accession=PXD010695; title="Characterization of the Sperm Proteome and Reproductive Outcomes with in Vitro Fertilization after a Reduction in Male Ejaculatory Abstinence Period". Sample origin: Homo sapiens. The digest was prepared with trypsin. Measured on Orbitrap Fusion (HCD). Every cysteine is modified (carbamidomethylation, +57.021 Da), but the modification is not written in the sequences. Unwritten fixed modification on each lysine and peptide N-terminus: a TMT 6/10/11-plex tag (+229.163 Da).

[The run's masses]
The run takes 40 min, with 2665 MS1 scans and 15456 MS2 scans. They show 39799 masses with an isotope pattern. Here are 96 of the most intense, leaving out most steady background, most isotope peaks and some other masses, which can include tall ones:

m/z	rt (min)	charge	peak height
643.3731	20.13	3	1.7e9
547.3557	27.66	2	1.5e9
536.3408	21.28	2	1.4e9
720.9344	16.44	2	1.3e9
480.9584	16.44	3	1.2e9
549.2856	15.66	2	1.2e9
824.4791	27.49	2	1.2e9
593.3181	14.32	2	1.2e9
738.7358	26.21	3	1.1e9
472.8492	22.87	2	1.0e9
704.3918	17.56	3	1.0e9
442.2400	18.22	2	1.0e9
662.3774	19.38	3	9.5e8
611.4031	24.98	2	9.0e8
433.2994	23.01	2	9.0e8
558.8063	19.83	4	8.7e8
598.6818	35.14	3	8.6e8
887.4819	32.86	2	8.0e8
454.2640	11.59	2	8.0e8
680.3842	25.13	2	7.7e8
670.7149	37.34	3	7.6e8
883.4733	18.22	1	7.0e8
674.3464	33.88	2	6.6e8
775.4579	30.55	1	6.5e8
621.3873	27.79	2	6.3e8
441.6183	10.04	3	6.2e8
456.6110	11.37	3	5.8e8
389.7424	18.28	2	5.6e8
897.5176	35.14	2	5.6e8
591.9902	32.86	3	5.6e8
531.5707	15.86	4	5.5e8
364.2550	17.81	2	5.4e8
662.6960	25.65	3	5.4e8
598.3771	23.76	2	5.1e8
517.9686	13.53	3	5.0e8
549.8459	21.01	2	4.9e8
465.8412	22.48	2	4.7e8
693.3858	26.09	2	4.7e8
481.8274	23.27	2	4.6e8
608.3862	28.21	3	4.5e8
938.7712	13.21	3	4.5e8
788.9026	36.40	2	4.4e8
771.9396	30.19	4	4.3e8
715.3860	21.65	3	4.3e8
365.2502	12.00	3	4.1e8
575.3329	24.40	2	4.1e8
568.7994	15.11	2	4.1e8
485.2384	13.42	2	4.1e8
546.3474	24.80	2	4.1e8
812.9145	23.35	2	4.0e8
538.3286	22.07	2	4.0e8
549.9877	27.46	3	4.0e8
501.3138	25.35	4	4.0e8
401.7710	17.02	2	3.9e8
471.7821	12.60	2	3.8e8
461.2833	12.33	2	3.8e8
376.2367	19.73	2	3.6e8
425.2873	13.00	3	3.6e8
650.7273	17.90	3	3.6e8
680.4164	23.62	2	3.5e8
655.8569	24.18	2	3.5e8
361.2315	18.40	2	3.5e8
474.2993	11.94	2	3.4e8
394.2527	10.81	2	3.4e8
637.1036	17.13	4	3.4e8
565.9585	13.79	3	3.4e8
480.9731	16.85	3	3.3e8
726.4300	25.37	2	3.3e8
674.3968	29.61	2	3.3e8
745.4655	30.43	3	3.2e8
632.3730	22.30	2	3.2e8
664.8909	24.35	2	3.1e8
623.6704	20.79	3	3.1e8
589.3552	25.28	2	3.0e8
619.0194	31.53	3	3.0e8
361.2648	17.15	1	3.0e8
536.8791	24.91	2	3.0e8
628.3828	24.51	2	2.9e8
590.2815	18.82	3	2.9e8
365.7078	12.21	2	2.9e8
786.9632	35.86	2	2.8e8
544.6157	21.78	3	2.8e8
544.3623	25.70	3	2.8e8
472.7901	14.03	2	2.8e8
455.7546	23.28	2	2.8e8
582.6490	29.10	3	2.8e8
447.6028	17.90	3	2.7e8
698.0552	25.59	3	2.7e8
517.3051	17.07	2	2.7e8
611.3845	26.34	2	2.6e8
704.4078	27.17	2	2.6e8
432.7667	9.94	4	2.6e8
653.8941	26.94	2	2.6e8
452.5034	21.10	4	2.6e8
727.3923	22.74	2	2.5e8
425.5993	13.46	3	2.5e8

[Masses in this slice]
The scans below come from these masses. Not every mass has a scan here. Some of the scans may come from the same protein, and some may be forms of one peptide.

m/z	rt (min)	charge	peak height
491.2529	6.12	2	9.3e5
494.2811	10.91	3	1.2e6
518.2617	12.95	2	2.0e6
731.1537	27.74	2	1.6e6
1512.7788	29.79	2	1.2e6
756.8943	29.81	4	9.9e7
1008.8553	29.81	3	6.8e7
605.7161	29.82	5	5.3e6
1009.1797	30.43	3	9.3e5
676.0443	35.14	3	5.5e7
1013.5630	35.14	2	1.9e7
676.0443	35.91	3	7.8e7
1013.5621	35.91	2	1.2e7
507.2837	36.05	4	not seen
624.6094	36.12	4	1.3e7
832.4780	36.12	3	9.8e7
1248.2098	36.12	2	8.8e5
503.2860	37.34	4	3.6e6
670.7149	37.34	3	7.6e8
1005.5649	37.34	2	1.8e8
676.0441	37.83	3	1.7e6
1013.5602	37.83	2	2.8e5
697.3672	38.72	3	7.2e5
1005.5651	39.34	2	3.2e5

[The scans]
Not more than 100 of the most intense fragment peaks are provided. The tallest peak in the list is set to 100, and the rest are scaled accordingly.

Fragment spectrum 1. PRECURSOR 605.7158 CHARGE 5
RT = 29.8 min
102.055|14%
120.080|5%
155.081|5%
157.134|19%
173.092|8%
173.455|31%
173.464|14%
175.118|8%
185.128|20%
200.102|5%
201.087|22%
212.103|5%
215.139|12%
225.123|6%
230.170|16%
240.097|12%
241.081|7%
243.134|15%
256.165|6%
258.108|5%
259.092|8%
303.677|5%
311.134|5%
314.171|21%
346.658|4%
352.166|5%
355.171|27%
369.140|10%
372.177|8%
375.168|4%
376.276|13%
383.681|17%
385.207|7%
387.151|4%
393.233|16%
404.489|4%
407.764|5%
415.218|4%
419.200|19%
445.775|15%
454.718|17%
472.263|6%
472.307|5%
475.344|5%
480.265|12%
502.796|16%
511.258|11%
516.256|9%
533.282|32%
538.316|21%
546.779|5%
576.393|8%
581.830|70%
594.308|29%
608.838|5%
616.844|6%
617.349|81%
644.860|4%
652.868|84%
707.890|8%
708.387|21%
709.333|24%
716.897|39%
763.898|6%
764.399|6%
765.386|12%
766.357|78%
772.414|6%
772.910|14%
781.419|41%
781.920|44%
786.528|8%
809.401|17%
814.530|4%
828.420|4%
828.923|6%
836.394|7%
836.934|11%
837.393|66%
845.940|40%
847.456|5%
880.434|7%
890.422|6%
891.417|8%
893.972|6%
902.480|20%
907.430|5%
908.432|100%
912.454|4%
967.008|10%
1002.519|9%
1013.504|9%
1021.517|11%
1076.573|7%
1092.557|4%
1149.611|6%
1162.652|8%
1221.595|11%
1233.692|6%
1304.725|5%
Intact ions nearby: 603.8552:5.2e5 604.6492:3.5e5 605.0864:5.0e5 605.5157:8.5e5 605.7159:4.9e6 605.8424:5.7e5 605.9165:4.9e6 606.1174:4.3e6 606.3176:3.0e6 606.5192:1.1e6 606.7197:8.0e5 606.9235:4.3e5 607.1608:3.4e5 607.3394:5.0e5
Marked peaks:
102.055 → Imm-E
120.080 → Imm-F
157.134 → internal AL-28
173.092 → internal AE-28
175.118 → y1
185.128 → internal AL
200.102 → internal QA
201.087 → internal AE
212.103 → internal PN
215.139 → internal EL-28
225.123 → internal EL-18
230.170 → tag ion
240.097 → internal EQ-18
241.081 → internal EE-18
243.134 → internal EL
256.165 → internal AAL
258.108 → internal EQ
259.092 → internal EE
314.171 → internal LAE
369.140 → internal EEQ-18
372.177 → internal ELE
385.207 → internal ALAE
387.151 → internal EEQ
393.233 → b1
419.200 → y3-17
445.775 → y5(2+)
472.307 → internal NK
480.265 → b2
502.796 → y6(2+)
516.256 → y4-17
533.282 → y4
538.316 → y7(2+)
581.830 → y8(2+)
594.308 → b3
608.838 → y9-17(2+)
617.349 → y9(2+)
652.868 → y10(2+)
707.890 → y11-18(2+)
708.387 → y11-17(2+)
709.333 → b4
716.897 → y11(2+)
766.357 → b5
772.414 → y12-18(2+)
772.910 → y12-17(2+)
781.419 → y12(2+)
781.920 → y12(2+) iso1
809.401 → a6
836.934 → y13-18(2+)
837.393 → b6
845.940 → y13(2+)
880.434 → a7
890.422 → b7-18
893.972 → y14-17(2+)
902.480 → y14(2+)
908.432 → b7
967.008 → y15(2+)
1002.519 → y16(2+)
1021.517 → b8
1092.557 → b9
1149.611 → y20-18(2+)
1162.652 → y8
1221.595 → b10
1233.692 → y9
1304.725 → y10
Candidates, best first: {"YSNDGAALAELEEQAASANKPNFR": 0.99}
Source protein: A-kinase anchor protein 4 (AKAP4, Q5JQC9)

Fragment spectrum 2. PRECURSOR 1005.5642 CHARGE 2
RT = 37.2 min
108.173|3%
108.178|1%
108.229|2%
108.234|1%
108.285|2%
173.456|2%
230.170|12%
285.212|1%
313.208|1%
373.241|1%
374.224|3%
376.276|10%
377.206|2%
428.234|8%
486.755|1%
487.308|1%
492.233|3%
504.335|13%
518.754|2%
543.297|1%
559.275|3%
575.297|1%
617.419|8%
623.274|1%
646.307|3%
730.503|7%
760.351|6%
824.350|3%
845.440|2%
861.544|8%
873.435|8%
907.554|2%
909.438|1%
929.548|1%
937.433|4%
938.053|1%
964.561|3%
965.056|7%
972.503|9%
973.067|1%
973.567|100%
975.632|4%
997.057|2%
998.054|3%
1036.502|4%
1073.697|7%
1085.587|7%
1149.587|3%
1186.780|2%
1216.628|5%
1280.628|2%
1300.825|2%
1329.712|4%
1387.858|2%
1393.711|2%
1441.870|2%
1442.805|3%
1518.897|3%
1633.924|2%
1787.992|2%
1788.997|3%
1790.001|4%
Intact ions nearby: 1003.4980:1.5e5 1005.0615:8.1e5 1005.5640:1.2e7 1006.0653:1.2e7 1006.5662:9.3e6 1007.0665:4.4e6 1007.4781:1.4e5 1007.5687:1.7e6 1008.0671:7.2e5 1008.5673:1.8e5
Marked peaks:
230.170 → tag ion
376.276 → y1
377.206 → b1
428.234 → b2-64
487.308 → y2-17
492.233 → b2
504.335 → y2
559.275 → b3-64
617.419 → y3
623.274 → b3
646.307 → b4-64
730.503 → y4
760.351 → b5-64
824.350 → b5
861.544 → y5
873.435 → b6-64
909.438 → a6
937.433 → b6
972.503 → b7-64
973.567 → precursor-64(2+)
997.057 → precursor-17(2+)
1036.502 → b7
1073.697 → y7
1085.587 → b8-64
1149.587 → b8
1186.780 → y8
1216.628 → b9-64
1280.628 → b9
1300.825 → y9
1329.712 → b10-64
1387.858 → y10
1393.711 → b10
1442.805 → b11-64
1518.897 → y11
1633.924 → y12
Candidates, best first: {"M[Oxidation]DMSNIVLMLIQK": 0.99}
Source protein: A-kinase anchor protein 4 (AKAP4, Q5JQC9)

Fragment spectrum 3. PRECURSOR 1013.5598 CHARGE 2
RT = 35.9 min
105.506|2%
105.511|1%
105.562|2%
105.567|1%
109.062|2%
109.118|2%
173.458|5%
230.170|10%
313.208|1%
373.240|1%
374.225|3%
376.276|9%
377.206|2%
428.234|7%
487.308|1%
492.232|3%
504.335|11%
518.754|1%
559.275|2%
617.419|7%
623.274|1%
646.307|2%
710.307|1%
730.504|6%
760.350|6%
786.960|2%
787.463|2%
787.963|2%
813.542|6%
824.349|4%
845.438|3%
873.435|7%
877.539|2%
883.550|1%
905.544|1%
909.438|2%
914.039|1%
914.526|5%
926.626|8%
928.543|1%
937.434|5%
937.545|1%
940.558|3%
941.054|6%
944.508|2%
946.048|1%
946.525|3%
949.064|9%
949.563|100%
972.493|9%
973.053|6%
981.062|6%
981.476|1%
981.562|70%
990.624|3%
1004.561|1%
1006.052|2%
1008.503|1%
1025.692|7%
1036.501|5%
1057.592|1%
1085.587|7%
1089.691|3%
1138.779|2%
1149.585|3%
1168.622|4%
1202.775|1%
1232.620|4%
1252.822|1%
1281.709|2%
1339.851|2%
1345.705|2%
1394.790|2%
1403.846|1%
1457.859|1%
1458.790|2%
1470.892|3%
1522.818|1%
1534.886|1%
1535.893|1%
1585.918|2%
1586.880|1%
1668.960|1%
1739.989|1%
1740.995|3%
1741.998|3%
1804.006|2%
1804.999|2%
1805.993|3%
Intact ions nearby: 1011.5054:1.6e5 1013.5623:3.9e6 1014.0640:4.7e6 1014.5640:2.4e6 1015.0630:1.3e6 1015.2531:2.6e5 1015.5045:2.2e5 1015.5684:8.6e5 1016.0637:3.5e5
Relative to scan 2, this peptide measures about 15.99 Da heavier. The peaks in common include scan 2's b5, b6, b7, b8, y1, y2, y3 and y4. Shifted by that mass: that scan's y5 to 877.539, y7 to 1089.691, y8 to 1202.775, y10 to 1403.846, y11 to 1534.886.
Marked peaks:
230.170 → tag ion
376.276 → y1
377.206 → b1
428.234 → b2-64
487.308 → y2-17
492.232 → b2
504.335 → y2
559.275 → b3-64
617.419 → y3
623.274 → b3
646.307 → b4-64
710.307 → b4
730.504 → y4
760.350 → b5-64
813.542 → y5-64
824.349 → b5
873.435 → b6-64
877.539 → y5
909.438 → a6
926.626 → y6-64
937.434 → b6
981.562 → precursor-64(2+)
990.624 → y6
1004.561 → precursor-18(2+)
1008.503 → a7
1025.692 → y7-64
1036.501 → b7
1085.587 → b8-64
1089.691 → y7
1138.779 → y8-64
1149.585 → b8
1202.775 → y8
1232.620 → b9-64
1252.822 → y9-64
1339.851 → y10-64
1345.705 → b10-64
1403.846 → y10
1458.790 → b11-64
1470.892 → y11-64
1534.886 → y11
1535.893 → y11 iso1
1585.918 → y12-64
Candidates, best first: {"M[Oxidation]DMSNIVLM[Oxidation]LIQK": 0.99}
Source protein: A-kinase anchor protein 4 (AKAP4, Q5JQC9)

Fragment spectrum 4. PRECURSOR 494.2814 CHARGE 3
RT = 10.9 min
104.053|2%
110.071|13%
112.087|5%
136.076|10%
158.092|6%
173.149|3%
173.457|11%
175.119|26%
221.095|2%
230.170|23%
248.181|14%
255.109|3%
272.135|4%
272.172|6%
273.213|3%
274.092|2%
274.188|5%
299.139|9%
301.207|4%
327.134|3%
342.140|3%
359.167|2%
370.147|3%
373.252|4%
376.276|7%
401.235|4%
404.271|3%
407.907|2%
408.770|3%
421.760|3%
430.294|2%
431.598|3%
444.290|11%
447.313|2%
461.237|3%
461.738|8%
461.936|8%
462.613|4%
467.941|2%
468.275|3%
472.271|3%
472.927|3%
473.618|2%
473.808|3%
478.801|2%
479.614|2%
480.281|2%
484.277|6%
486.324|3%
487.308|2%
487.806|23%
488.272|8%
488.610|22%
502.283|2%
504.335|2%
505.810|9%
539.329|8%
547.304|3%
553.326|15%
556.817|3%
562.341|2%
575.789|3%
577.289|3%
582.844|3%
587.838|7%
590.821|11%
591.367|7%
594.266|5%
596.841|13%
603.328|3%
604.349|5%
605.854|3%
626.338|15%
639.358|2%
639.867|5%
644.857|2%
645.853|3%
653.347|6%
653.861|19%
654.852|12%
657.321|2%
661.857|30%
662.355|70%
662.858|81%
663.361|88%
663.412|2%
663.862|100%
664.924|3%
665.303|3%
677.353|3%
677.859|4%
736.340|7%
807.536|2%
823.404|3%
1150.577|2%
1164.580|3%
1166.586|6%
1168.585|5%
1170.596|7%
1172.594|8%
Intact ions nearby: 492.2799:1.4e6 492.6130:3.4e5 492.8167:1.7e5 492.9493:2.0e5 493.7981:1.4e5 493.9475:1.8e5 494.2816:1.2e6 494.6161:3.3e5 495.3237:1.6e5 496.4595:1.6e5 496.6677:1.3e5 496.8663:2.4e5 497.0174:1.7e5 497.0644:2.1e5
Marked peaks:
104.053 → Imm-M
112.087 → Imm-R-17
158.092 → y1-17
175.119 → y1
230.170 → tag ion
272.135 → y2-17
273.213 → a1
301.207 → b1
359.167 → y3-17
373.252 → b3(2+)
408.770 → b4(2+)
444.290 → b5(2+)
478.801 → b6-18(2+)
487.806 → b6(2+)
488.610 → precursor-17(3+)
547.304 → y8(2+)
553.326 → b7(2+)
587.838 → b8-18(2+)
590.821 → y9(2+)
594.266 → y5
596.841 → b8(2+)
644.857 → b9-18(2+)
653.861 → b9(2+)
665.303 → y6
736.340 → y7
Candidates, best first: {"ASKAASMSNR": 0.99}
Source protein: A-kinase anchor protein 4 (AKAP4, Q5JQC9)

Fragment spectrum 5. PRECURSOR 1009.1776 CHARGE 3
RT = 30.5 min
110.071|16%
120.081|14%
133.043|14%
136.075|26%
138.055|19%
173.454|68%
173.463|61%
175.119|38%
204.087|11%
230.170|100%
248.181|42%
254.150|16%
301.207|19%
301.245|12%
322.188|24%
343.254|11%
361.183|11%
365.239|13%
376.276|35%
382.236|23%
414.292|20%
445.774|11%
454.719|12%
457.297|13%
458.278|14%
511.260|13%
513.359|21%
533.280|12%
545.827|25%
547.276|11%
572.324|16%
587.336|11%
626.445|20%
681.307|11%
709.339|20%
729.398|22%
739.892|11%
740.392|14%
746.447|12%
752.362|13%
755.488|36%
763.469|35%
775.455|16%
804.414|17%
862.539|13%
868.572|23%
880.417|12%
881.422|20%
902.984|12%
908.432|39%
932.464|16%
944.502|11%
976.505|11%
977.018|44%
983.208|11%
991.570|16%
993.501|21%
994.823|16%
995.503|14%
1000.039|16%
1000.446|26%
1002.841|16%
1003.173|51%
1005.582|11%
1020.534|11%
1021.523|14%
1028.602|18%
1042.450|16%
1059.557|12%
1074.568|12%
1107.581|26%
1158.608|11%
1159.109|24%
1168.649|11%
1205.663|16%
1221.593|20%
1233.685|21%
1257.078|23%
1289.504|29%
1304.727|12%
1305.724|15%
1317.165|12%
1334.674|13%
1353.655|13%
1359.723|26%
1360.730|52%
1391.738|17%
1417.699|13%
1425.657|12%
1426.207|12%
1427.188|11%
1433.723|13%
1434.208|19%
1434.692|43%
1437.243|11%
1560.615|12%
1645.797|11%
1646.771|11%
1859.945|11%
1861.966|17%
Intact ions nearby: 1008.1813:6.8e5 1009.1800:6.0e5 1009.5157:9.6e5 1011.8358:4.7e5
Relative to scan 1, the neutral mass is about 0.97 Da heavier. Shared peaks include that scan's b7, b8, b10, y1, y4, y5(2+), y9 and y10. Moved by the same mass, divided by the ion's charge: that scan's y14(2+) to 902.984.
Marked peaks:
120.081 → Imm-F
136.075 → Imm-Y
175.119 → y1
230.170 → tag ion
322.188 → y2
365.239 → a1
445.774 → y5(2+)
533.280 → y4
709.339 → b4
902.984 → y14(2+)
908.432 → b7
1003.173 → precursor-18(3+)
1021.523 → b8
1059.557 → y17(2+)
1159.109 → y20(2+)
1221.593 → b10
1233.685 → y9
1304.727 → y10
1305.724 → y10 iso1
1317.165 → y23(2+)
1334.674 → b11
1417.699 → b23-17(2+)
1426.207 → b23(2+)
Candidates, best first: {"YSNDGAALAELEEQ[Deamidated]AASANKPNFR": 0.50, "YSNDGAALAELEEQAASAN[Deamidated]KPNFR": 0.45}
Source protein: A-kinase anchor protein 4 (AKAP4, Q5JQC9)

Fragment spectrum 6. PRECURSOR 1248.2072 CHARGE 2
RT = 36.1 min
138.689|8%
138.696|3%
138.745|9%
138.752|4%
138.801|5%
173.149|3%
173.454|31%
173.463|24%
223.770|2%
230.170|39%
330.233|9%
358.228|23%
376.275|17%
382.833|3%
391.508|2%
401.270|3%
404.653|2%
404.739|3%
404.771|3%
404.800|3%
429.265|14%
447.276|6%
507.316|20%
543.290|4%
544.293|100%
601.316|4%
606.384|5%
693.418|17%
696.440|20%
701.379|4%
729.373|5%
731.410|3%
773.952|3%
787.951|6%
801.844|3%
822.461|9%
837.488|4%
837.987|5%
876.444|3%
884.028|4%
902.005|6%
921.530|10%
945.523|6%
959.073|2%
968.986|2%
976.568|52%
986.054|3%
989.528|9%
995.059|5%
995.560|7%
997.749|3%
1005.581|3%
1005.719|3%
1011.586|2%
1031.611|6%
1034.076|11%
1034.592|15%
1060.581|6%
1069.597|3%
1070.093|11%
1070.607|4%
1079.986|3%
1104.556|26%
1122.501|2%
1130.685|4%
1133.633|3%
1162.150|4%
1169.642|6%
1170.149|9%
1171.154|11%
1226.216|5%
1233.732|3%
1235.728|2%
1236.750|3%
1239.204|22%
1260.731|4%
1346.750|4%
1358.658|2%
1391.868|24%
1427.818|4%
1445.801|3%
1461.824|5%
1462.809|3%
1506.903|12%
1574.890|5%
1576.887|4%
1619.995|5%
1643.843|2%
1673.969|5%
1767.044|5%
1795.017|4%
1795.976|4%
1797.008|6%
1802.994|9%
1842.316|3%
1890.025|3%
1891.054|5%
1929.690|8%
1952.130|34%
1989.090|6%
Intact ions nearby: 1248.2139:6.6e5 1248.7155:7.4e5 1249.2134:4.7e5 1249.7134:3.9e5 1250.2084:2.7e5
Marked peaks:
230.170 → tag ion
330.233 → a1
358.228 → b1
376.275 → y1
401.270 → a2
429.265 → b2
507.316 → y2
544.293 → b3
601.316 → b4
606.384 → y3
693.418 → y4
696.440 → y8(2+)
701.379 → a5
729.373 → b5
731.410 → b9(2+)
787.951 → b10(2+)
822.461 → y5
837.488 → b11(2+)
837.987 → b11(2+) iso1
876.444 → b6
884.028 → y11(2+)
902.005 → b12(2+)
921.530 → y6
945.523 → b13(2+)
976.568 → y13(2+)
986.054 → b14-18(2+)
989.528 → b7
995.059 → b14(2+)
995.560 → b14(2+) iso1
1034.076 → y14(2+)
1060.581 → b15(2+)
1069.597 → y15(2+)
1104.556 → b8
1239.204 → precursor-18(2+)
1391.868 → y8
1461.824 → b9
1506.903 → y9
1574.890 → b10
1619.995 → y10
1673.969 → b11
1767.044 → y11
1802.994 → b12
1890.025 → b13
1952.130 → y13
1989.090 → b14
Candidates, best first: {"QAN[Deamidated]GQFIDKLVESVMK": 0.99}
Source protein: A-kinase anchor protein 4 (AKAP4, Q5JQC9)

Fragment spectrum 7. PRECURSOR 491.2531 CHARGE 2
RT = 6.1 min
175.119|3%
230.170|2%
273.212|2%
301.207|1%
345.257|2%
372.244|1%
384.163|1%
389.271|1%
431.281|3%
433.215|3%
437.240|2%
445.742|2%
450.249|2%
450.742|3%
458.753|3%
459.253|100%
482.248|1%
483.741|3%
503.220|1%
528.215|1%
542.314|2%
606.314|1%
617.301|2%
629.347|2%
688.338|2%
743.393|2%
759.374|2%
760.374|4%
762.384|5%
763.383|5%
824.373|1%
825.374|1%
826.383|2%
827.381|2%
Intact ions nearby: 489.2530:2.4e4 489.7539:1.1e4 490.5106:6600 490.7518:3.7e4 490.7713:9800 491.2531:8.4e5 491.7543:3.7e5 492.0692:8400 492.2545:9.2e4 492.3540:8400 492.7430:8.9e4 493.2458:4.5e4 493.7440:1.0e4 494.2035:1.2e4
Marked peaks:
175.119 → y1
230.170 → tag ion
273.212 → a1
301.207 → b1
372.244 → b2
431.281 → a3
459.253 → precursor-64(2+)
482.248 → precursor-18(2+)
542.314 → b4-64
606.314 → b4
617.301 → y6-64
629.347 → b5-64
743.393 → b6-64
Candidates, best first: {"AASM[Oxidation]SNR": 0.90}
Source protein: A-kinase anchor protein 4 (AKAP4, Q5JQC9)

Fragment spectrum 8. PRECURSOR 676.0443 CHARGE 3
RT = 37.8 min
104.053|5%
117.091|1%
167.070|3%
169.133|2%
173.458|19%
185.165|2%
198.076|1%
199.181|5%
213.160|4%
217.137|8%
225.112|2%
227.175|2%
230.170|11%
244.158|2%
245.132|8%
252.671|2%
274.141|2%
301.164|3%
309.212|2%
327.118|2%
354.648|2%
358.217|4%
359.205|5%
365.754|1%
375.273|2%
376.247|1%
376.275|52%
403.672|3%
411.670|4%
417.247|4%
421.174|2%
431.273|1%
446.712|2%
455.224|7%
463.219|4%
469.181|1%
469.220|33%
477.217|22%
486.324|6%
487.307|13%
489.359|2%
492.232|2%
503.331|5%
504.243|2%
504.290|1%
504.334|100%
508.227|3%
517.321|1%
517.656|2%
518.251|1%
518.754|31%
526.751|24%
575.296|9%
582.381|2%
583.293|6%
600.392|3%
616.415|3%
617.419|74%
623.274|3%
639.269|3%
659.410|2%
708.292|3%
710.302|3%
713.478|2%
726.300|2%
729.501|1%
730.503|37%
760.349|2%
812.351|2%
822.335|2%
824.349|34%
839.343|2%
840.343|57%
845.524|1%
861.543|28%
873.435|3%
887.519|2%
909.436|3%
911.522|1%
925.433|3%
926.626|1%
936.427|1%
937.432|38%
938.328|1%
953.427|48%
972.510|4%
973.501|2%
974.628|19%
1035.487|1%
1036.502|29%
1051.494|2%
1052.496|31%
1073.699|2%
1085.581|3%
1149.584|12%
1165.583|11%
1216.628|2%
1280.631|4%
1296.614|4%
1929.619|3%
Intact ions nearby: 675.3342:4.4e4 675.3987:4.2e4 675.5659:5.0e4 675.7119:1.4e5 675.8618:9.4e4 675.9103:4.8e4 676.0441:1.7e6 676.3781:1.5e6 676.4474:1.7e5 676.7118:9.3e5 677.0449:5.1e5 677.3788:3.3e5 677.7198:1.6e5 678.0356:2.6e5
Same neutral mass as scan 3, at another charge, but 2 min later. A modification may sit on another residue here, which would move the fragments between the two sites. Recurring here: that scan's b2, y1, y2, y3 and y4.
Marked peaks:
104.053 → Imm-M
185.165 → internal IV-28
199.181 → internal LI-28
213.160 → internal IV
217.137 → internal LM-28
227.175 → internal LI
230.170 → tag ion
244.158 → y2-17(2+)
245.132 → internal LM
252.671 → y2(2+)
309.212 → y3(2+)
358.217 → internal LML
365.754 → y4(2+)
376.275 → y1
431.273 → y5(2+)
486.324 → y2-18
487.307 → y2-17
492.232 → b2
504.334 → y2
600.392 → y3-17
617.419 → y3
639.269 → b3
708.292 → b4-18
713.478 → y4-17
726.300 → b4
730.503 → y4
812.351 → a5
822.335 → b5-18
840.343 → b5
861.543 → y5
925.433 → a6
953.427 → b6
974.628 → y6
1052.496 → b7
1073.699 → y7
1165.583 → b8
1296.614 → b9
Candidates, best first: {"M[Oxidation]DM[Oxidation]SNIVLMLIQK": 0.99}
Source protein: A-kinase anchor protein 4 (AKAP4, Q5JQC9)

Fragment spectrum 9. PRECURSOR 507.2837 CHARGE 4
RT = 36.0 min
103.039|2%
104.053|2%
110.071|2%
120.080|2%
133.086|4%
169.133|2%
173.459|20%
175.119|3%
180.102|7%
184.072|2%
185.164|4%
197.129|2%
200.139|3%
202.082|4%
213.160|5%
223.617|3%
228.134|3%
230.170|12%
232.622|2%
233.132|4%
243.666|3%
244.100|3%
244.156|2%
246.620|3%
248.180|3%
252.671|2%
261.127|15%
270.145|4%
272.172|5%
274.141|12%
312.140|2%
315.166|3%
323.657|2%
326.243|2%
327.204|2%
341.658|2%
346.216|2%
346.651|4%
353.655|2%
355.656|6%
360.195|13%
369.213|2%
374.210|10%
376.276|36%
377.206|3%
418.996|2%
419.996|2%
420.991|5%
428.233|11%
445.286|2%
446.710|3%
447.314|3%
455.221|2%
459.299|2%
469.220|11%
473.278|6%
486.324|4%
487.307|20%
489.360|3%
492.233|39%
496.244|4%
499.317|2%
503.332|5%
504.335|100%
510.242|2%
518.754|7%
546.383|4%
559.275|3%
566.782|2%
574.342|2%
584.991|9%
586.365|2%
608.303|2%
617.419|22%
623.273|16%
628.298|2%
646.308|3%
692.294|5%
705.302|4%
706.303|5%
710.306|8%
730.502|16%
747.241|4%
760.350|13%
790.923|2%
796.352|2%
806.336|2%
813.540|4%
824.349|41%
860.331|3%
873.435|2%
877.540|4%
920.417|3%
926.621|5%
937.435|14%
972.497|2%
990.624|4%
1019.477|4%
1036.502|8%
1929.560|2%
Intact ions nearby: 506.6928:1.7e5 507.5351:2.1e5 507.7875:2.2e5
The same neutral mass as scan 3, in a different charge state and at about the same time. The peaks in common include that scan's b6, b7, y1, y2, y3, y4, y5 and y6.
Marked peaks:
104.053 → Imm-M
184.072 → internal SN-18
185.164 → internal IV-28
200.139 → internal NI-28
202.082 → internal SN
213.160 → internal IV
228.134 → internal NI
230.170 → tag ion
233.132 → internal LM[Oxidation]-28
244.156 → y2-17(2+)
252.671 → y2(2+)
261.127 → internal LM[Oxidation]
315.166 → internal SNI
326.243 → internal IVL
327.204 → internal NIV
360.195 → internal VLM[Oxidation]
374.210 → internal LM[Oxidation]L
376.276 → y1
377.206 → b1
428.233 → b2-64
473.278 → internal IVLM[Oxidation]
486.324 → y2-18
487.307 → y2-17
492.233 → b2
504.335 → y2
559.275 → b3-64
617.419 → y3
623.273 → b3
646.308 → b4-64
692.294 → b4-18
710.306 → b4
730.502 → y4
760.350 → b5-64
796.352 → a5
806.336 → b5-18
813.540 → y5-64
824.349 → b5
873.435 → b6-64
877.540 → y5
926.621 → y6-64
937.435 → b6
972.497 → b7-64
990.624 → y6
1019.477 → b7-17
1036.502 → b7
Candidates, best first: {"M[Oxidation]DMSNIVLM[Oxidation]LIQK": 0.99}
Source protein: A-kinase anchor protein 4 (AKAP4, Q5JQC9)

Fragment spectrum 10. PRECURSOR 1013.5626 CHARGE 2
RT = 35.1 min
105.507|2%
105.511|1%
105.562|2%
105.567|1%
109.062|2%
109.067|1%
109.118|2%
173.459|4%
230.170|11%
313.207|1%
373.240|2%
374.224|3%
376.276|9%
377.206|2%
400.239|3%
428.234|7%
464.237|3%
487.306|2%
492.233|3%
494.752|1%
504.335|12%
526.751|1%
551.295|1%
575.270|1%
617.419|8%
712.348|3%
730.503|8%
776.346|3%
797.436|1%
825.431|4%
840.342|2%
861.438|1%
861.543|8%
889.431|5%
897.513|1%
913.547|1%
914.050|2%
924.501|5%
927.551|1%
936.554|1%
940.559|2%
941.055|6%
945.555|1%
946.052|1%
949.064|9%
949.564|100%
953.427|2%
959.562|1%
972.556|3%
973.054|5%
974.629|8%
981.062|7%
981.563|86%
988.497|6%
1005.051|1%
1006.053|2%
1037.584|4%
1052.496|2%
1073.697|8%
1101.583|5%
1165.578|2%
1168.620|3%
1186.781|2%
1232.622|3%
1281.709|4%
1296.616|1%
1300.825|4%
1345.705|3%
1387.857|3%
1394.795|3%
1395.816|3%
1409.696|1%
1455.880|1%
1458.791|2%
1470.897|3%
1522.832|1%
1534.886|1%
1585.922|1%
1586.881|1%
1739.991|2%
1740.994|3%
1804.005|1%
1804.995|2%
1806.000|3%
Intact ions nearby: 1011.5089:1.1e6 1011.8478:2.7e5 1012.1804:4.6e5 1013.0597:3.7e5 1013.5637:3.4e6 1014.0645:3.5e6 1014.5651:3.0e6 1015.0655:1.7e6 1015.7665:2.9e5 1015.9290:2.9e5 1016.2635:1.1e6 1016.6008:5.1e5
The same neutral mass as scan 8, in a different charge state, but 3 min earlier. Shared peaks include scan 8's b9, y1, y2, y3, y4, y5, y6 and y7.
Marked peaks:
230.170 → tag ion
376.276 → y1
377.206 → b1
428.234 → b2-64
464.237 → a2
487.306 → y2-17
492.233 → b2
504.335 → y2
575.270 → b3-64
617.419 → y3
730.503 → y4
776.346 → b5-64
840.342 → b5
861.543 → y5
889.431 → b6-64
953.427 → b6
974.629 → y6
981.563 → precursor-64(2+)
988.497 → b7-64
1005.051 → precursor-17(2+)
1052.496 → b7
1073.697 → y7
1101.583 → b8-64
1165.578 → b8
1186.781 → y8
1232.622 → b9-64
1296.616 → b9
1300.825 → y9
1345.705 → b10-64
1387.857 → y10
1409.696 → b10
1458.791 → b11-64
1470.897 → y11-64
1534.886 → y11
1585.922 → y12-64
Candidates, best first: {"M[Oxidation]DM[Oxidation]SNIVLMLIQK": 0.99}
Source protein: A-kinase anchor protein 4 (AKAP4, Q5JQC9)

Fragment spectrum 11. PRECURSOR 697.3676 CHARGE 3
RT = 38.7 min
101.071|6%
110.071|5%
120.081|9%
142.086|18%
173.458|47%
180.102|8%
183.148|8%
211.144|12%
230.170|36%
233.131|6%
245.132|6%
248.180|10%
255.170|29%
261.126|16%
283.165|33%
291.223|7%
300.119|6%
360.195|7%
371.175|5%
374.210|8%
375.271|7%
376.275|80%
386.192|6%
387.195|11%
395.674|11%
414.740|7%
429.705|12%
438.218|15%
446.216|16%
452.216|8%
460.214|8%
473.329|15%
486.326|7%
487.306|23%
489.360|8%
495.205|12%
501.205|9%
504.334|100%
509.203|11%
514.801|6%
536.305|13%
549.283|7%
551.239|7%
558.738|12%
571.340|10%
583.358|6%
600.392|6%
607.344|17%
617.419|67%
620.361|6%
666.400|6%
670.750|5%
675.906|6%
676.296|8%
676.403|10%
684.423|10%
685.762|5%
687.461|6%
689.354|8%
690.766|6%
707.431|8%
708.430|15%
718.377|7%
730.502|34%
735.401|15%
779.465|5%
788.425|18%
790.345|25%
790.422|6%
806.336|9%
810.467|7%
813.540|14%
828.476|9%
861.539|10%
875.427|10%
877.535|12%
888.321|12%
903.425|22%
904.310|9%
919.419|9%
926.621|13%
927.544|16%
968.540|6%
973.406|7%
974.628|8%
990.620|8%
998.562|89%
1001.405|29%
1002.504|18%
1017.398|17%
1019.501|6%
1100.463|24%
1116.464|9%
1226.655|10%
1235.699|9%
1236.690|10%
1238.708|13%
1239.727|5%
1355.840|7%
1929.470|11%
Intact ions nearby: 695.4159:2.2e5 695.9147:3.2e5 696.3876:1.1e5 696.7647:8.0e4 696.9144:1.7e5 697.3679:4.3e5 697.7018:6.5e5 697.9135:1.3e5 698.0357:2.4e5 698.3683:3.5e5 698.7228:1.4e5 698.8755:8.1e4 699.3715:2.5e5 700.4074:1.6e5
Compared with scan 8, this peptide measures about 63.97 Da heavier. Recurring here: scan 8's y1, y2, y3 and y4.
Marked peaks:
101.071 → Imm-Q
230.170 → tag ion
360.195 → internal VLM[Oxidation]
374.210 → internal LM[Oxidation]L
376.275 → y1
486.326 → y2-18
487.306 → y2-17
504.334 → y2
600.392 → y3-17
617.419 → y3
676.296 → b4-98
730.502 → y4
790.345 → b5-98
813.540 → y5-64
877.535 → y5
888.321 → b5
903.425 → b6-98
926.621 → y6-64
973.406 → a6
990.620 → y6
1001.405 → b6
1002.504 → b7-98
1100.463 → b7
Candidates, best first: {"MDMS[Phospho]NIVLM[Oxidation]LIQK": 0.95}
Source protein: A-kinase anchor protein 4 (AKAP4, Q5JQC9)

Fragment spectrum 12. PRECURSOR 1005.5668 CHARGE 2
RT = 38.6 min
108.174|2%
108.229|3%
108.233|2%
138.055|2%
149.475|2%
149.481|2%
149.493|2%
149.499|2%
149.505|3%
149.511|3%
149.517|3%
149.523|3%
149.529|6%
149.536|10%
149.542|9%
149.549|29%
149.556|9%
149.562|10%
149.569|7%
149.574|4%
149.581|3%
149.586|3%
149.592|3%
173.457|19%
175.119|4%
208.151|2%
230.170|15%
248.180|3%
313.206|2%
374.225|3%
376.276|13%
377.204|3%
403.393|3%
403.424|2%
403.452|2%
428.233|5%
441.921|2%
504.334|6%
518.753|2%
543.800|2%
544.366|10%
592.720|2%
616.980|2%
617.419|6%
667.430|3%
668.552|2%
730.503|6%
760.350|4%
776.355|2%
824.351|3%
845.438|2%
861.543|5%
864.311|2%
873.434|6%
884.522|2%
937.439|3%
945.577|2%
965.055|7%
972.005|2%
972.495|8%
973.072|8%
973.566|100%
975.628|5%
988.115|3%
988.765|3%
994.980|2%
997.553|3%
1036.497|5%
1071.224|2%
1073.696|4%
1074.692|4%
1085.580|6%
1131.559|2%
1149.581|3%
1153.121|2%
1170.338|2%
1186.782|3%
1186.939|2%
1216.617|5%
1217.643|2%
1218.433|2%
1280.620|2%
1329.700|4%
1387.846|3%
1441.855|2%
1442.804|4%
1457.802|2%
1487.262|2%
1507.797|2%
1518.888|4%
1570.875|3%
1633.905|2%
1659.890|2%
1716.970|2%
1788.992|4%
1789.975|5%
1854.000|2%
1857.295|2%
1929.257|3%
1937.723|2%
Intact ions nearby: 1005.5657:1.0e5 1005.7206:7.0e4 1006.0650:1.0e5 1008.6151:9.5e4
Same precursor as scan 2. Recurring here: that scan's y3, y4, y5, y7, y8, y10, y11 and y12.
Marked peaks:
230.170 → tag ion
376.276 → y1
377.204 → b1
428.233 → b2-64
504.334 → y2
617.419 → y3
730.503 → y4
760.350 → b5-64
824.351 → b5
861.543 → y5
873.434 → b6-64
937.439 → b6
973.566 → precursor-64(2+)
1036.497 → b7
1073.696 → y7
1074.692 → y7 iso1
1085.580 → b8-64
1131.559 → b8-18
1149.581 → b8
1186.782 → y8
1280.620 → b9
1387.846 → y10
1442.804 → b11-64
1518.888 → y11
1633.905 → y12
Candidates, best first: {"M[Oxidation]DMSNIVLMLIQK": 0.90}
Source protein: A-kinase anchor protein 4 (AKAP4, Q5JQC9)

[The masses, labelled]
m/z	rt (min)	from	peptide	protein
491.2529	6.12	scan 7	AASM[Oxidation]SNR	AKAP4
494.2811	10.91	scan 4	ASKAASMSNR	AKAP4
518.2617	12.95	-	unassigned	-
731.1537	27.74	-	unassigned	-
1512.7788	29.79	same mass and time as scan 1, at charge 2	YSNDGAALAELEEQAASANKPNFR	AKAP4
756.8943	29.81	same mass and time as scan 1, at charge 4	YSNDGAALAELEEQAASANKPNFR	AKAP4
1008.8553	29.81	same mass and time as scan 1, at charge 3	YSNDGAALAELEEQAASANKPNFR	AKAP4
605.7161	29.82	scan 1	YSNDGAALAELEEQAASANKPNFR	AKAP4
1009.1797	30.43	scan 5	YSNDGAALAELEEQ[Deamidated]AASANKPNFR (site uncertain)	AKAP4
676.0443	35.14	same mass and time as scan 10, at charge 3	M[Oxidation]DM[Oxidation]SNIVLMLIQK	AKAP4
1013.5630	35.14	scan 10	M[Oxidation]DM[Oxidation]SNIVLMLIQK	AKAP4
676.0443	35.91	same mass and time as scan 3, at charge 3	M[Oxidation]DMSNIVLM[Oxidation]LIQK	AKAP4
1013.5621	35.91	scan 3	M[Oxidation]DMSNIVLM[Oxidation]LIQK	AKAP4
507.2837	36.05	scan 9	M[Oxidation]DMSNIVLM[Oxidation]LIQK	AKAP4
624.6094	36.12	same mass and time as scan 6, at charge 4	QAN[Deamidated]GQFIDKLVESVMK	AKAP4
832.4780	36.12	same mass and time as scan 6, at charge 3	QAN[Deamidated]GQFIDKLVESVMK	AKAP4
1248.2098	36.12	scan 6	QAN[Deamidated]GQFIDKLVESVMK	AKAP4
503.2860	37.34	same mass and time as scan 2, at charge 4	M[Oxidation]DMSNIVLMLIQK	AKAP4
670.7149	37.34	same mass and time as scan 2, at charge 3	M[Oxidation]DMSNIVLMLIQK	AKAP4
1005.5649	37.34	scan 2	M[Oxidation]DMSNIVLMLIQK	AKAP4
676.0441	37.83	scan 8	M[Oxidation]DM[Oxidation]SNIVLMLIQK	AKAP4
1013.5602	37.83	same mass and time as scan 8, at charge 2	M[Oxidation]DM[Oxidation]SNIVLMLIQK	AKAP4
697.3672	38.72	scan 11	MDMS[Phospho]NIVLM[Oxidation]LIQK	AKAP4
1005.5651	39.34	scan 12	M[Oxidation]DMSNIVLMLIQK	AKAP4

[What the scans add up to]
- Scans 1, 2, 3, 4, 5, 6, 7, 8, 9, 10, 11 and 12: 5 peptides of A-kinase anchor protein 4 (AKAP4, Q5JQC9). These scans cover residues 624-636, 660-669, 691-706 and 714-737 of its 854 residues.